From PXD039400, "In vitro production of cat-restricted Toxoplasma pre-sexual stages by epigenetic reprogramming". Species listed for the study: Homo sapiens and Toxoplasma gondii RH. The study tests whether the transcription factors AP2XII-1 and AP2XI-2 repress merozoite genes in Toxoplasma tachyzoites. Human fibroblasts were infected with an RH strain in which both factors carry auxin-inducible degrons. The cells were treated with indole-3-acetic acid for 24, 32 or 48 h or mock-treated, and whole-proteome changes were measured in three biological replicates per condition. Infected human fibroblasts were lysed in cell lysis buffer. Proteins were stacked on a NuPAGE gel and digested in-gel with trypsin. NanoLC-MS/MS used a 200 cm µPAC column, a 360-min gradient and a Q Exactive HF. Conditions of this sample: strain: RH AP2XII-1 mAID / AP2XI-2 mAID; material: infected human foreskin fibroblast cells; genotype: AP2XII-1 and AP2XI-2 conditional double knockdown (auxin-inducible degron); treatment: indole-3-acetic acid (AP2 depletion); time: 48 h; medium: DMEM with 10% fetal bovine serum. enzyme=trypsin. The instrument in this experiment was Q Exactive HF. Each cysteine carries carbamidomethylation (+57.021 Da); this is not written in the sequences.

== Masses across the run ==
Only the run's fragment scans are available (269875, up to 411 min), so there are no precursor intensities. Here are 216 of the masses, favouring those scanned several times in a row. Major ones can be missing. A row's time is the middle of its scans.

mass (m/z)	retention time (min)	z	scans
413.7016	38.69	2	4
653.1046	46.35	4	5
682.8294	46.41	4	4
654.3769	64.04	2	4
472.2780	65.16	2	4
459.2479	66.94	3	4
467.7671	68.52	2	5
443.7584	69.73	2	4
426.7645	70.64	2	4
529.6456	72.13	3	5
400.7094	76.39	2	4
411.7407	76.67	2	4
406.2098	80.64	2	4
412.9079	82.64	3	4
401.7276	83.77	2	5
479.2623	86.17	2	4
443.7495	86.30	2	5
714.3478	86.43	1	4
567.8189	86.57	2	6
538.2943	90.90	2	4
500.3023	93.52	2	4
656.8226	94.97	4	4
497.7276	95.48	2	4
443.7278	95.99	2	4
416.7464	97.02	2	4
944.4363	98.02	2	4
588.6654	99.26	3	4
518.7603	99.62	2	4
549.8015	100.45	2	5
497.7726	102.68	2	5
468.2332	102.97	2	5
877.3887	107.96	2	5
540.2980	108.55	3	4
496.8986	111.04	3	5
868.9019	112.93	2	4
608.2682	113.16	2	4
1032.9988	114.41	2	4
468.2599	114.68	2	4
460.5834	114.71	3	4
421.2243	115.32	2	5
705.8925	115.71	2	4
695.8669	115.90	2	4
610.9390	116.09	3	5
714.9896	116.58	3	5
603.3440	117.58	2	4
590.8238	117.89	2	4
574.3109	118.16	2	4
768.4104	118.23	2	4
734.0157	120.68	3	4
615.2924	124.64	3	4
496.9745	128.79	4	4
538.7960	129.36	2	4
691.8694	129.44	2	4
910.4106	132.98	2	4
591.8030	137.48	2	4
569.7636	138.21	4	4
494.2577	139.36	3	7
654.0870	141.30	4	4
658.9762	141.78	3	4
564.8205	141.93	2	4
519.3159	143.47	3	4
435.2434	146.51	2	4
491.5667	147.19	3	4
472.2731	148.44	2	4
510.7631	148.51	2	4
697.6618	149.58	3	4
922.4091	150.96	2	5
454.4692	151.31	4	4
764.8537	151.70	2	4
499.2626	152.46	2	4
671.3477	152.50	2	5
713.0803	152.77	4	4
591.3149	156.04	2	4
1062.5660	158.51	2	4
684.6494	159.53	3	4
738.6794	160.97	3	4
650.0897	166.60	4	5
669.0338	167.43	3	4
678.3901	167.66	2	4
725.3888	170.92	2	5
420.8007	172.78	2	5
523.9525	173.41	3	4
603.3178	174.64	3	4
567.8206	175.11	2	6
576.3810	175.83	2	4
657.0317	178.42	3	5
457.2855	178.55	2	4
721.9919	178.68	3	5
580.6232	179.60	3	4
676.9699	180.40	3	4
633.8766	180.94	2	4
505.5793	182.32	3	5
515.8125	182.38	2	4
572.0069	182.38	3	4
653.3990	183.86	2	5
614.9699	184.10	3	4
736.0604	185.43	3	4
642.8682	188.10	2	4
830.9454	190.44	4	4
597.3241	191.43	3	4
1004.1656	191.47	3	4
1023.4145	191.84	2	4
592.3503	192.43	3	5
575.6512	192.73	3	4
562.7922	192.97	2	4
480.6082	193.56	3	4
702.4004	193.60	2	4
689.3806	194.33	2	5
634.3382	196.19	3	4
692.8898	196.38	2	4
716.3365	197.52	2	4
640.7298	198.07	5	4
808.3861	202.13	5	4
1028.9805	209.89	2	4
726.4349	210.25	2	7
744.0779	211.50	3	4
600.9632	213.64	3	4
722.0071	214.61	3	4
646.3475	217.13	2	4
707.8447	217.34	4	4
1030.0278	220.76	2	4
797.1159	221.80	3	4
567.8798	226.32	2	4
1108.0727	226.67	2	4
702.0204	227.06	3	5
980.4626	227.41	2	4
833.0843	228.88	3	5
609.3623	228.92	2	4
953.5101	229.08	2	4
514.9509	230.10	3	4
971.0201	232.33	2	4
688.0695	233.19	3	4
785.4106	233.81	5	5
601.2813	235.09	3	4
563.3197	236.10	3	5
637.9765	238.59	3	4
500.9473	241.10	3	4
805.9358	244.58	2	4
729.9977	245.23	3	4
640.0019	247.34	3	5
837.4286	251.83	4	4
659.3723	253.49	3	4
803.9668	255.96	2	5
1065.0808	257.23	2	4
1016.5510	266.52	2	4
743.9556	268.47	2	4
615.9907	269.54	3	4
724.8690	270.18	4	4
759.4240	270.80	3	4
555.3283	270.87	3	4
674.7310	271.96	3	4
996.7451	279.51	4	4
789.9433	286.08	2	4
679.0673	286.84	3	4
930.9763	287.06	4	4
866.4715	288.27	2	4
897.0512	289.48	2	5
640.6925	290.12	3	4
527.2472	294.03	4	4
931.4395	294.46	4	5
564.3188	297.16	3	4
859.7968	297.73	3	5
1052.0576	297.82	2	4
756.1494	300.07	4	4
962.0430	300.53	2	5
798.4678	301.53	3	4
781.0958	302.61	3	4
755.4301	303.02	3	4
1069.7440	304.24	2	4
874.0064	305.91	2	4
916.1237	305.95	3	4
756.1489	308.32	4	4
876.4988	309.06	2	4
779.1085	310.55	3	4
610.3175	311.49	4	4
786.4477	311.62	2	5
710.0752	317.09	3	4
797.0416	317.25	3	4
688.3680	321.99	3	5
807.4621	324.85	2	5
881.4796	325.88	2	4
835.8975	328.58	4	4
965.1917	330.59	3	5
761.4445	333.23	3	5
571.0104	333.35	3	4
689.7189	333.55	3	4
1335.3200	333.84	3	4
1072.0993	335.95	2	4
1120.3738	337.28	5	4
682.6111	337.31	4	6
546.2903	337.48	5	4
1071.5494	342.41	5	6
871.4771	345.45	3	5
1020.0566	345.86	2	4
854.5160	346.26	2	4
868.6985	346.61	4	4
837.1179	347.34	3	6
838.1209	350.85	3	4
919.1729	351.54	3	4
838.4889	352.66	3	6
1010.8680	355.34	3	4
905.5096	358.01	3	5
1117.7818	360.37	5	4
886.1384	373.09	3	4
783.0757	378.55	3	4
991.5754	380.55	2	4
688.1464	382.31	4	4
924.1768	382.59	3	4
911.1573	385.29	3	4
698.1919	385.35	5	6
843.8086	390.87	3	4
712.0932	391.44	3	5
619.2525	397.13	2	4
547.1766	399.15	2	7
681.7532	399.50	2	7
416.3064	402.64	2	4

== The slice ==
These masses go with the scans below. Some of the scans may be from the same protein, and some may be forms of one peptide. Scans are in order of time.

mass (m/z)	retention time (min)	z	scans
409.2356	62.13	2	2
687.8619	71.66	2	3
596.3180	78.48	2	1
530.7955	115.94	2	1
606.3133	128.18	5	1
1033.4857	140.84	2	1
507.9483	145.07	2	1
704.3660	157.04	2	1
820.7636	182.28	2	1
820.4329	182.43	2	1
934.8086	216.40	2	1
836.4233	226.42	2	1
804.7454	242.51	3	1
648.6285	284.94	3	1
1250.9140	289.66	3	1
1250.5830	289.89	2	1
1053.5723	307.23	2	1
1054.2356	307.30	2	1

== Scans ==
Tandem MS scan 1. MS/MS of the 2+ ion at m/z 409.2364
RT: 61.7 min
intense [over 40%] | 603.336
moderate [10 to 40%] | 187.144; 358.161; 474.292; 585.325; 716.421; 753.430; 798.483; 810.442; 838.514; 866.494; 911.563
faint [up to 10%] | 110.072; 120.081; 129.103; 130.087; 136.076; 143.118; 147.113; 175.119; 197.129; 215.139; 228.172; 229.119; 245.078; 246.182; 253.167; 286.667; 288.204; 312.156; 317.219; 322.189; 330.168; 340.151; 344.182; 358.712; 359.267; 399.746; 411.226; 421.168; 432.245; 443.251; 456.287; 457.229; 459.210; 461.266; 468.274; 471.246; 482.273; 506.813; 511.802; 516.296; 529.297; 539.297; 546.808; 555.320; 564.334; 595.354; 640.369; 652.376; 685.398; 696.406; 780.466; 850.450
Interpretation: TLEDIVK 50%; TLEDLVK 50%
Protein: DNA mismatch repair protein, putative (BN1205_073500, B9QB13, Toxoplasma gondii)
Assigned peaks (best match): 147.113 y1 | 246.182 y2 | 359.267 y3 | 474.292 y4 | 603.336 y5 | 716.421 y6 | 358.712 y6++ | 215.139 b2 | 344.182 b3 | 459.210 b4 | 129.103 y1-H2O | 130.087 y1-NH3 | 228.172 y2-H2O | 456.287 y4-H2O | 585.325 y5-H2O | 197.129 b2-H2O | 187.144 a2 | 229.119 int(DI) | 245.078 int(ED) | 340.151 int(LED-H2O) | 358.161 int(LED) | 457.229 int(EDIV) | 471.246 int(LEDI)
Probably mixed in: VNTLIRPDGLK [z=3] - 317.219 y3 | 432.245 y4 | 529.297 y5 | 685.398 y6 | 798.483 y7 | 911.563 y8

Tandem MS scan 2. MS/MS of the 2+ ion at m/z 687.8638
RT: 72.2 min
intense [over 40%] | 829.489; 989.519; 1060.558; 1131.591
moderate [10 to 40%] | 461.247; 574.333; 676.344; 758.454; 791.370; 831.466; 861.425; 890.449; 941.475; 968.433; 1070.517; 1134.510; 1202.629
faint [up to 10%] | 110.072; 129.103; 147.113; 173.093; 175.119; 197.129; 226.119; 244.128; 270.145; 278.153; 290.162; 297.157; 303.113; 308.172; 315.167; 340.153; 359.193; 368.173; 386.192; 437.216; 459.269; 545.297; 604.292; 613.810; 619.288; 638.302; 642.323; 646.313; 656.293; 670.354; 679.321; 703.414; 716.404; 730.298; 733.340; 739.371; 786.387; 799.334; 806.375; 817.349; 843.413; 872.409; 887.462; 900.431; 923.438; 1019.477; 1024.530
Interpretation: TAAAACAALLSQAR 99%
Protein: DNA mismatch repair protein, putative (BN1205_073500, B9QB13, Toxoplasma gondii)
Assigned peaks: 175.119 y1 | 461.247 y4 | 574.333 y5 | 758.454 y7 | 829.489 y8 | 989.519 y9 | 1060.558 y10 | 1131.591 y11 | 1202.629 y12 | 173.093 b2 | 244.128 b3 | 315.167 b4 | 226.119 b3-H2O | 297.157 b4-H2O | 303.113 int(AAC)

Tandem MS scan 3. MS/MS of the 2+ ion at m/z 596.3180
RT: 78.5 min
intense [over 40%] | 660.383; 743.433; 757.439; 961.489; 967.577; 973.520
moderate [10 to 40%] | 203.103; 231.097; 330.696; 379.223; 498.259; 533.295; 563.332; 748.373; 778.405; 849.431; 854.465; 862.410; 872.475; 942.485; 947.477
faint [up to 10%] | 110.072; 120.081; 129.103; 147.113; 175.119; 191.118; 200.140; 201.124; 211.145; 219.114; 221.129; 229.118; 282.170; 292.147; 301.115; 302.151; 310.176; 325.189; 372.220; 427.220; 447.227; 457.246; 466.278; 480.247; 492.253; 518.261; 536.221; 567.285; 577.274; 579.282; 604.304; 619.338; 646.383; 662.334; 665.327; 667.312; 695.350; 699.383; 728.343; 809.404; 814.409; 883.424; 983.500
Interpretation: AFTEPLSEAVK 99%
Protein: DNA mismatch repair protein, putative (BN1205_073500, B9QB13, Toxoplasma gondii)
Assigned peaks: 147.113 y1 | 533.295 y5 | 646.383 y6 | 743.433 y7 | 372.220 y7++ | 872.475 y8 | 973.520 y9 | 219.114 b2 | 129.103 y1-H2O | 854.465 y8-H2O | 302.151 b3-H2O | 191.118 a2 | 427.220 int(EPLS) | 498.259 int(PLSEA) | 120.081 imm F

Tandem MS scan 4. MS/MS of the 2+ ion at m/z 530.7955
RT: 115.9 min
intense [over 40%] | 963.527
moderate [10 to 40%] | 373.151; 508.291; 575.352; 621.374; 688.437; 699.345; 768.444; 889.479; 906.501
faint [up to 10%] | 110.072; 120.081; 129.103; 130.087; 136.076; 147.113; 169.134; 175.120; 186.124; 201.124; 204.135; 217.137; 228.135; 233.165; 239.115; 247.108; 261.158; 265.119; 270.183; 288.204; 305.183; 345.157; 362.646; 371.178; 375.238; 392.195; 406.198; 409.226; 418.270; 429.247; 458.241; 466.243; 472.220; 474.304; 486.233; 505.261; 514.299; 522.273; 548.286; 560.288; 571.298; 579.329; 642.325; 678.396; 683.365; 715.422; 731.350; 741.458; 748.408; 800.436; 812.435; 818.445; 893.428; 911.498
Interpretation: not identified

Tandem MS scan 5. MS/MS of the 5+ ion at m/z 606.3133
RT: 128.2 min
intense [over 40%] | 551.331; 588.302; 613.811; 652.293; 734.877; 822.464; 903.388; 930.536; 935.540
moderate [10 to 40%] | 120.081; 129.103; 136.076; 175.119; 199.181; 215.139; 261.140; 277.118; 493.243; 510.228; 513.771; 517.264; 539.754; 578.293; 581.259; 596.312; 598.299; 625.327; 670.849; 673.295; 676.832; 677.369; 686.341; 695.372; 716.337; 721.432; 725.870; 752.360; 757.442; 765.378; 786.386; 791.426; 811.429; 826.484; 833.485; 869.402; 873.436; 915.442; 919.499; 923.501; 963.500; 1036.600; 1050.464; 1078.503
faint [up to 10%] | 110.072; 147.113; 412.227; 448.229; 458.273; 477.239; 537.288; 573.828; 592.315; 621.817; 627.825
Interpretation: no confident match

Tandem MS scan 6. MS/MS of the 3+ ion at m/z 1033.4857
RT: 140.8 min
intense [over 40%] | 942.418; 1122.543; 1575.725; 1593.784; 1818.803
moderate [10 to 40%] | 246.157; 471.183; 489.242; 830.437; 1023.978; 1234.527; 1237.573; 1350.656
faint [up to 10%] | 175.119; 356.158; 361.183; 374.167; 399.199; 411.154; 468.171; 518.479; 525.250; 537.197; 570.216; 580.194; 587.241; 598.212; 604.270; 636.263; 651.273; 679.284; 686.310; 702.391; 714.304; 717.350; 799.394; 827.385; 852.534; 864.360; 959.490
Interpretation: no peptide assigned

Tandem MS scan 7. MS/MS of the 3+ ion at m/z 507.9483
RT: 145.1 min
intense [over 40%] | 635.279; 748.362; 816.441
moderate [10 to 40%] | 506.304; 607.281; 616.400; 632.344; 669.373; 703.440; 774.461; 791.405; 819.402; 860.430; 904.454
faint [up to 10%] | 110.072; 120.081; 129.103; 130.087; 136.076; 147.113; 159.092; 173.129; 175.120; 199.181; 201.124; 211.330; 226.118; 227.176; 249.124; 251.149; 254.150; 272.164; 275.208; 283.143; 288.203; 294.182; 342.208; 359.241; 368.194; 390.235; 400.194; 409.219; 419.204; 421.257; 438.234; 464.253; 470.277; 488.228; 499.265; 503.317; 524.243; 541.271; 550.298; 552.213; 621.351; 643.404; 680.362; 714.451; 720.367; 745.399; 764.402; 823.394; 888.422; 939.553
Interpretation: RFDSELASLLDKK 99%
Protein: DNA mismatch repair protein, putative (BN1205_073500, B9QB13, Toxoplasma gondii)
Assigned peaks: 147.113 y1 | 275.208 y2 | 390.235 y3 | 503.317 y4 | 616.400 y5 | 703.440 y6 | 419.204 b3 | 635.279 b5 | 748.362 b6 | 819.402 b7 | 129.103 y1-H2O | 130.087 y1-NH3 | 488.228 b4-H2O | 888.422 b8-H2O | 607.281 a5 | 720.367 a6 | 791.405 a7 | 173.129 int(SL-CO) | 199.181 int(LL-CO) | 201.124 int(SL) | 227.176 int(LL) | 120.081 imm F

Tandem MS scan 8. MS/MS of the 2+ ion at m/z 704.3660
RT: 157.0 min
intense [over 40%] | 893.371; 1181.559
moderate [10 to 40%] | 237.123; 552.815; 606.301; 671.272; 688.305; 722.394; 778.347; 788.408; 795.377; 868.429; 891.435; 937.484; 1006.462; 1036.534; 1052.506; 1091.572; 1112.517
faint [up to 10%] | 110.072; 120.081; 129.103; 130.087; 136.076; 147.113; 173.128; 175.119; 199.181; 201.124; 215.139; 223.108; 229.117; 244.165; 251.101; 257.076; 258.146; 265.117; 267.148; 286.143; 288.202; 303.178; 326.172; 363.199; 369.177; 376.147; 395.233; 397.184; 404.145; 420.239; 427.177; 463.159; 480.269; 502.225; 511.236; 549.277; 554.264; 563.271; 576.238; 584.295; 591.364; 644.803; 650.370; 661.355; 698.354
Interpretation: LIEDNTMGFVLR 70%
Protein: DNA mismatch repair protein, putative (BN1205_073500, B9QB13, Toxoplasma gondii), if the peptide is right
Assigned peaks: 175.119 y1 | 288.202 y2 | 591.364 y5 | 722.394 y6 | 937.484 y8 | 1052.506 y9 | 1181.559 y10 | 199.181 a2 | 120.081 imm F

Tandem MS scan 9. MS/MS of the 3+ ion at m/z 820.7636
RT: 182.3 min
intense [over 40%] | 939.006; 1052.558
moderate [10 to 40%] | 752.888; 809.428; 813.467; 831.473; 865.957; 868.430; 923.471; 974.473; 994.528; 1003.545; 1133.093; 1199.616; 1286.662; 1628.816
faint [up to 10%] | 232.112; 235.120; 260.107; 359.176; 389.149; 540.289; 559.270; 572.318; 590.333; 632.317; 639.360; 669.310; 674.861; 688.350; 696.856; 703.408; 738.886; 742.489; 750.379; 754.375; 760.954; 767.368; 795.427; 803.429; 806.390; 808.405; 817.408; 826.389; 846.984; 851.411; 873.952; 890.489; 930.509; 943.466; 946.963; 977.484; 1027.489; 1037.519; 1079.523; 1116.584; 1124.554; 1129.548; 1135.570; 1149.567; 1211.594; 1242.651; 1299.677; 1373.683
Interpretation: HPLLEIQPGTSSFIANDVHLDR picked at isotope +1 99%
Protein: DNA mismatch repair protein, putative (BN1205_073500, B9QB13, Toxoplasma gondii)
Assigned peaks: 540.289 y4 | 639.360 y5 | 754.375 y6 | 868.430 y7 | 1052.558 y9 | 1199.616 y10 | 1286.662 y11 | 1373.683 y12 | 1628.816 y15 | 235.120 b2 | 590.333 b5 | 703.408 b6 | 831.473 b7 | 851.411 y7-NH3 | 806.390 y15-NH3++ | 572.318 b5-H2O | 813.467 b7-H2O | 1242.651 b12-H2O

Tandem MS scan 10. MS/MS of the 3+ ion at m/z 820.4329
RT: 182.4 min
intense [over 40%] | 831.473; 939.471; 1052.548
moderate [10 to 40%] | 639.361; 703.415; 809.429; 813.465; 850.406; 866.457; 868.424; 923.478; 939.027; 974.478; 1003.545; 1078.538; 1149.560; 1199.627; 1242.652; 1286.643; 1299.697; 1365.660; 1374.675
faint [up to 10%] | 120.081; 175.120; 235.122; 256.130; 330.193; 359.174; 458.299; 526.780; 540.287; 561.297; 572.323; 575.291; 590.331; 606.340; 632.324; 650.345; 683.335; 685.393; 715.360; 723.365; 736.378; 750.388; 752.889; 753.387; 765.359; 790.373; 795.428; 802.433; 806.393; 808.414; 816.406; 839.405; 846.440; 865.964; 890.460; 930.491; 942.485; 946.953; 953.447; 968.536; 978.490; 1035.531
Interpretation: HPLLEIQPGTSSFIANDVHLDR 99%
Protein: DNA mismatch repair protein, putative (BN1205_073500, B9QB13, Toxoplasma gondii)
Assigned peaks: 175.120 y1 | 540.287 y4 | 639.361 y5 | 868.424 y7 | 939.471 y8 | 1052.548 y9 | 526.780 y9++ | 1199.627 y10 | 1286.643 y11 | 235.122 b2 | 590.331 b5 | 703.415 b6 | 831.473 b7 | 736.378 y6-H2O | 850.406 y7-H2O | 1035.531 y9-NH3 | 806.393 y15-NH3++ | 330.193 b3-H2O | 572.323 b5-H2O | 685.393 b6-H2O | 813.465 b7-H2O | 968.536 b9-NH3 | 1242.652 b12-H2O | 256.130 int(PGT) | 120.081 imm F

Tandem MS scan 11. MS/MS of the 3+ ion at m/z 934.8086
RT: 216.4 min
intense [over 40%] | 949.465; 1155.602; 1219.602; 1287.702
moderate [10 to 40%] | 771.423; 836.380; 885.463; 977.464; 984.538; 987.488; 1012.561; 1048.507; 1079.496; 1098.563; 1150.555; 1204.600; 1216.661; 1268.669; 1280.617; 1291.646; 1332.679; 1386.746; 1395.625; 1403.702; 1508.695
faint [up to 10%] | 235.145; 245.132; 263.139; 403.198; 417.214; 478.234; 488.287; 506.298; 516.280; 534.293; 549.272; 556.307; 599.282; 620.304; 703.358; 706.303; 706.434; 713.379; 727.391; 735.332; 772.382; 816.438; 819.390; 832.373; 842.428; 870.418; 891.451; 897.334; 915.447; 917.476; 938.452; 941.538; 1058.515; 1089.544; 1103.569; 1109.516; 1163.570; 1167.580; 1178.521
Interpretation: LQSGCVDQSFGVHVAGFAGLPATVVER picked at isotope +1 70%
Protein: DNA mismatch repair protein, putative (BN1205_073500, B9QB13, Toxoplasma gondii), if the peptide is right
Assigned peaks: 771.423 y7 | 941.538 y9 | 1012.561 y10 | 1216.661 y12 | 1287.702 y13 | 1386.746 y14 | 1280.617 y25++ | 1150.555 b23++

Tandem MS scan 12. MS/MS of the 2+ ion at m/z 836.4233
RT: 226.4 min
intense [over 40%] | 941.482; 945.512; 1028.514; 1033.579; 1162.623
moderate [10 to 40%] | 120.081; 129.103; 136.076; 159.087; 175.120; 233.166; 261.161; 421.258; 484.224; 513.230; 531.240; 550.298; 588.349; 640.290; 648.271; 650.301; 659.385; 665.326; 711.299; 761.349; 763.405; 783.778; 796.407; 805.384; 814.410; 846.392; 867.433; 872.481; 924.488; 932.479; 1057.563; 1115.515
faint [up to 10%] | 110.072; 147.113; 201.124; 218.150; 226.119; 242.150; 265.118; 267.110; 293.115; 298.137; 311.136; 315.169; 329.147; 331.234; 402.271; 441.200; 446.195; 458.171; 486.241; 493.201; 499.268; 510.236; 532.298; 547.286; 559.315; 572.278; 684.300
Interpretation: GTSTYEGFGLAWAIAK 99%
Protein: DNA mismatch repair protein, putative (BN1205_073500, B9QB13, Toxoplasma gondii)
Assigned peaks: 147.113 y1 | 218.150 y2 | 331.234 y3 | 402.271 y4 | 588.349 y5 | 659.385 y6 | 1033.579 y10 | 1162.623 y11 | 129.103 y1-H2O | 201.124 y2-NH3 | 329.147 b4-H2O | 242.150 int(GLA) | 120.081 imm F | 136.076 imm Y

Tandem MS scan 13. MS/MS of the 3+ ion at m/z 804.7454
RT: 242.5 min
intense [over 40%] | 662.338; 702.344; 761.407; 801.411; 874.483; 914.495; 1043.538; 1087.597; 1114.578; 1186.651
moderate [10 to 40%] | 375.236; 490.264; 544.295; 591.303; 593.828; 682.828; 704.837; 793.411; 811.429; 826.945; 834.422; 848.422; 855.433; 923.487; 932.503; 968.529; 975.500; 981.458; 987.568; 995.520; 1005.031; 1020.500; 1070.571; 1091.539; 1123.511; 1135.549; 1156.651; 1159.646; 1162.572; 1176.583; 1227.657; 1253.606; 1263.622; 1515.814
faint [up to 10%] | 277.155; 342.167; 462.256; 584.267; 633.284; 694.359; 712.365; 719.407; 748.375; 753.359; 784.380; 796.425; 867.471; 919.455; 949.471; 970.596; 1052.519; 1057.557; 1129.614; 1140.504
Interpretation: NSADTASLHQDLATLLVAEDSIK 99%
Protein: DNA mismatch repair protein, putative (BN1205_073500, B9QB13, Toxoplasma gondii)
Assigned peaks: 462.256 y4 | 591.303 y5 | 662.338 y6 | 761.407 y7 | 874.483 y8 | 987.568 y9 | 1159.646 y11 | 1515.814 y14 | 826.945 y15++ | 1070.571 y20++ | 1140.504 b11
Probably mixed in: YLVKPAQATDVLAEIVPDDIRS [z=3] - 277.155 b2 | 375.236 y3 | 490.264 y4 | 702.344 y6 | 801.411 y7 | 914.495 y8 | 1043.538 y9 | 1114.578 y10 | 1186.651 b11 | 1227.657 y11

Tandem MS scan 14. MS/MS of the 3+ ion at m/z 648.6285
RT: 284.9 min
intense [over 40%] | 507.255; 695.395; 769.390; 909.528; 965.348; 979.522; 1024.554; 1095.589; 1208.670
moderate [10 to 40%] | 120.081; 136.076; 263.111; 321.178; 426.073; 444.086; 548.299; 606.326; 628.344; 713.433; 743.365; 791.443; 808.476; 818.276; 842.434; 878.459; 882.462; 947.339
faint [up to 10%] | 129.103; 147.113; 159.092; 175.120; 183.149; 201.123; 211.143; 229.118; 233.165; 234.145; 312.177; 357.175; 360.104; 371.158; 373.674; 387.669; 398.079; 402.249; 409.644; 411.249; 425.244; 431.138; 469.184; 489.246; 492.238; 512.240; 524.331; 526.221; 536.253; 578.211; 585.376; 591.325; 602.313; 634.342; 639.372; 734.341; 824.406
Interpretation: TTSSM[Oxidation]DPNDMM[Oxidation]REIRK 25%; TTSSM[Oxidation]DPNDM[Oxidation]MREIRK 15%
Protein: Serine/threonine-protein kinase MARK1 (MARK1, Q9P0L2, Homo sapiens), if the peptide is right
Assigned peaks (best match): 147.113 y1 | 979.522 y7 | 965.348 b9 | 129.103 y1-H2O | 947.339 b9-H2O

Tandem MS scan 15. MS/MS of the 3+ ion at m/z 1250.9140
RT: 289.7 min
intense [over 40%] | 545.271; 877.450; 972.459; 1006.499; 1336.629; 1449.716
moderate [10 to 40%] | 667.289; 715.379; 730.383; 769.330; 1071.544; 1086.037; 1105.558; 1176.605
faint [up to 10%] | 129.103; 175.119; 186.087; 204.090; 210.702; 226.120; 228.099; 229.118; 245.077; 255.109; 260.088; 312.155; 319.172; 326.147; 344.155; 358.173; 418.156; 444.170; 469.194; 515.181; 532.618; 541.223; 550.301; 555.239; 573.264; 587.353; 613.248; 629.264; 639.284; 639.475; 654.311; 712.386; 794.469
Interpretation: GGASASGDASDLSPDVNEVDLDEVLCAVEFGKPESGR picked at isotope +1 85%
Protein: DNA mismatch repair protein, putative (BN1205_073500, B9QB13, Toxoplasma gondii)
Assigned peaks: 175.119 y1 | 319.172 y3 | 545.271 y5 | 730.383 y7 | 877.450 y8 | 1006.499 y9 | 1105.558 y10 | 1176.605 y11 | 1336.629 y12 | 1449.716 y13 | 186.087 b3 | 344.155 b5 | 255.109 b4-H2O | 326.147 b5-H2O | 229.118 int(DL) | 245.077 int(DE) | 260.088 int(SGD) | 312.155 int(PDV) | 555.239 int(PDVNE) | 654.311 int(PDVNEV)

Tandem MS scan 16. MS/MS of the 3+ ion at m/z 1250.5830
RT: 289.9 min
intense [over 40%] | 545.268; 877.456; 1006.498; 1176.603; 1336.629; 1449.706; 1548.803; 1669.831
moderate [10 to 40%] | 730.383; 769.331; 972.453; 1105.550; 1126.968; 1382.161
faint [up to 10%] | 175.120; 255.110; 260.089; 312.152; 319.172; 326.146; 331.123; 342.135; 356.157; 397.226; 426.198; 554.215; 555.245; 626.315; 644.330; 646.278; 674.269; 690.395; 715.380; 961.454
Interpretation: GGASASGDASDLSPDVNEVDLDEVLCAVEFGKPESGR 90%
Protein: DNA mismatch repair protein, putative (BN1205_073500, B9QB13, Toxoplasma gondii)
Assigned peaks: 175.120 y1 | 319.172 y3 | 545.268 y5 | 730.383 y7 | 877.456 y8 | 1006.498 y9 | 1105.550 y10 | 1176.603 y11 | 1336.629 y12 | 1449.706 y13 | 1548.803 y14 | 674.269 b9 | 255.110 b4-H2O | 326.146 b5-H2O | 646.278 a9 | 260.089 int(SGD) | 331.123 int(ASGD) | 426.198 int(PDVN)

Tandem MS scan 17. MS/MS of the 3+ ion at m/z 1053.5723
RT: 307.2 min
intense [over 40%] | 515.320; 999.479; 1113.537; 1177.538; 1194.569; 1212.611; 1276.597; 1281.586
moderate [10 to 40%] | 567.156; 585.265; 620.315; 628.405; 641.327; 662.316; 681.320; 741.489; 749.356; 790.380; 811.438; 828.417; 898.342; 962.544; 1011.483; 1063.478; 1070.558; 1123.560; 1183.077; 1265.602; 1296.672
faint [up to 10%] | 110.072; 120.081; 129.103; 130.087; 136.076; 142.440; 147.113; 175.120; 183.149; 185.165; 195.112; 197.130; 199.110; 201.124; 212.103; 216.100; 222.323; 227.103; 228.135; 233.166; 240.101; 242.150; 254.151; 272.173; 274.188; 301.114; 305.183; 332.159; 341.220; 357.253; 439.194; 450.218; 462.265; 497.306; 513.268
Interpretation: IDNAAAAALYLFPSSLQQSQQQALLPLSAK picked at isotope +1 60%
Protein: DNA mismatch repair protein, putative (BN1205_073500, B9QB13, Toxoplasma gondii), if the peptide is right
Assigned peaks: 147.113 y1 | 305.183 y3 | 515.320 y5 | 628.405 y6 | 741.489 y7 | 811.438 b9 | 129.103 y1-H2O | 130.087 y1-NH3 | 497.306 y5-H2O | 681.320 b8-NH3 | 1070.558 b11-NH3 | 201.124 a2 | 301.114 int(DNA) | 332.159 int(FPS) | 513.268 int(PSSLQ) | 641.327 int(PSSLQQ) | 120.081 imm F | 136.076 imm Y

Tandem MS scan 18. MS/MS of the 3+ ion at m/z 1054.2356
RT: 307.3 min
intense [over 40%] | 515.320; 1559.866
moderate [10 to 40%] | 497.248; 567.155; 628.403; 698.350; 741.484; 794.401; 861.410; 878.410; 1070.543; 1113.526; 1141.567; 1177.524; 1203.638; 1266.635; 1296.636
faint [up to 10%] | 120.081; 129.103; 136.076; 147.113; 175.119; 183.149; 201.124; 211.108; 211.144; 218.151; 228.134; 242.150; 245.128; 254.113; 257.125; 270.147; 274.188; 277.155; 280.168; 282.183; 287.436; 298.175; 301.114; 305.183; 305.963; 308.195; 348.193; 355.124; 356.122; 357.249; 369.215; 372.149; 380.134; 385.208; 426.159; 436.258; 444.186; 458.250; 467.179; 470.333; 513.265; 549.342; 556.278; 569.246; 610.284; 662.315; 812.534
Interpretation: IDNAAAAALYLFPSSLQQSQQQALLPLSAK picked at isotope +3 15%; IDNAAAAALYLFPSSLQQSQQ[Deamidated]QALLPLSAK picked at isotope +2 15%; IDNAAAAALYLFPSSLQQSQQQ[Deamidated]ALLPLSAK picked at isotope +2 15%; IDNAAAAALYLFPSSLQ[Deamidated]QSQQQALLPLSAK picked at isotope +2 15%
Protein: DNA mismatch repair protein, putative (BN1205_073500, B9QB13, Toxoplasma gondii), if the peptide is right
Assigned peaks (best match): 147.113 y1 | 218.151 y2 | 305.183 y3 | 515.320 y5 | 628.403 y6 | 741.484 y7 | 812.534 y8 | 556.278 b6 | 698.350 b8 | 129.103 y1-H2O | 211.108 b2-H2O | 610.284 b7-NH3 | 794.401 b9-NH3 | 201.124 a2 | 257.125 int(NAA) | 280.168 int(PLS-H2O) | 298.175 int(PLS) | 301.114 int(DNA) | 348.193 int(ALY) | 369.215 int(PLSA) | 385.208 int(PSSL) | 513.265 int(PSSLQ) | 120.081 imm F | 136.076 imm Y

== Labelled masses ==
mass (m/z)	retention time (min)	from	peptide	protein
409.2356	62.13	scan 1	TLEDIVK (I or L uncertain)	DNA mismatch repair protein, putative (B9QB13)
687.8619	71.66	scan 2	TAAAACAALLSQAR	DNA mismatch repair protein, putative (B9QB13)
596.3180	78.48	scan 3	AFTEPLSEAVK	DNA mismatch repair protein, putative (B9QB13)
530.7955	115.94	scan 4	no label	-
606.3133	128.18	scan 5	no label	-
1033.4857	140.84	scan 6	no label	-
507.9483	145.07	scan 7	RFDSELASLLDKK	DNA mismatch repair protein, putative (B9QB13)
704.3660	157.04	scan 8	LIEDNTMGFVLR (uncertain)	DNA mismatch repair protein, putative (B9QB13), if the peptide is right
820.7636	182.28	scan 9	HPLLEIQPGTSSFIANDVHLDR picked at isotope +1	DNA mismatch repair protein, putative (B9QB13)
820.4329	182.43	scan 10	HPLLEIQPGTSSFIANDVHLDR	DNA mismatch repair protein, putative (B9QB13)
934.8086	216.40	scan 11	LQSGCVDQSFGVHVAGFAGLPATVVER picked at isotope +1 (uncertain)	DNA mismatch repair protein, putative (B9QB13), if the peptide is right
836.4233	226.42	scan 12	GTSTYEGFGLAWAIAK	DNA mismatch repair protein, putative (B9QB13)
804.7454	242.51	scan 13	NSADTASLHQDLATLLVAEDSIK	DNA mismatch repair protein, putative (B9QB13)
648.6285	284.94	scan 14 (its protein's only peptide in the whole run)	TTSSM[Oxidation]DPNDMM[Oxidation]REIRK (only a guess)	MARK1, if the peptide is right (rests on one peptide)
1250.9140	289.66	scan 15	GGASASGDASDLSPDVNEVDLDEVLCAVEFGKPESGR picked at isotope +1	DNA mismatch repair protein, putative (B9QB13)
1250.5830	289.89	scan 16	GGASASGDASDLSPDVNEVDLDEVLCAVEFGKPESGR	DNA mismatch repair protein, putative (B9QB13)
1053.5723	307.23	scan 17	IDNAAAAALYLFPSSLQQSQQQALLPLSAK picked at isotope +1 (uncertain)	DNA mismatch repair protein, putative (B9QB13), if the peptide is right
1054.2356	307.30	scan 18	IDNAAAAALYLFPSSLQQSQQQALLPLSAK picked at isotope +3 (only a guess)	DNA mismatch repair protein, putative (B9QB13), if the peptide is right

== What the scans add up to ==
- Scans 1, 2, 3, 7, 9, 10, 12, 13, 15 and 16: 8 peptides of DNA mismatch repair protein, putative (BN1205_073500, B9QB13, Toxoplasma gondii). These scans cover residues 8-44, 127-149, 160-173, 348-354, 383-393, 421-433, 592-613 and 706-721 of its 936 residues. Scans 8, 11, 17 and 18 may belong here too.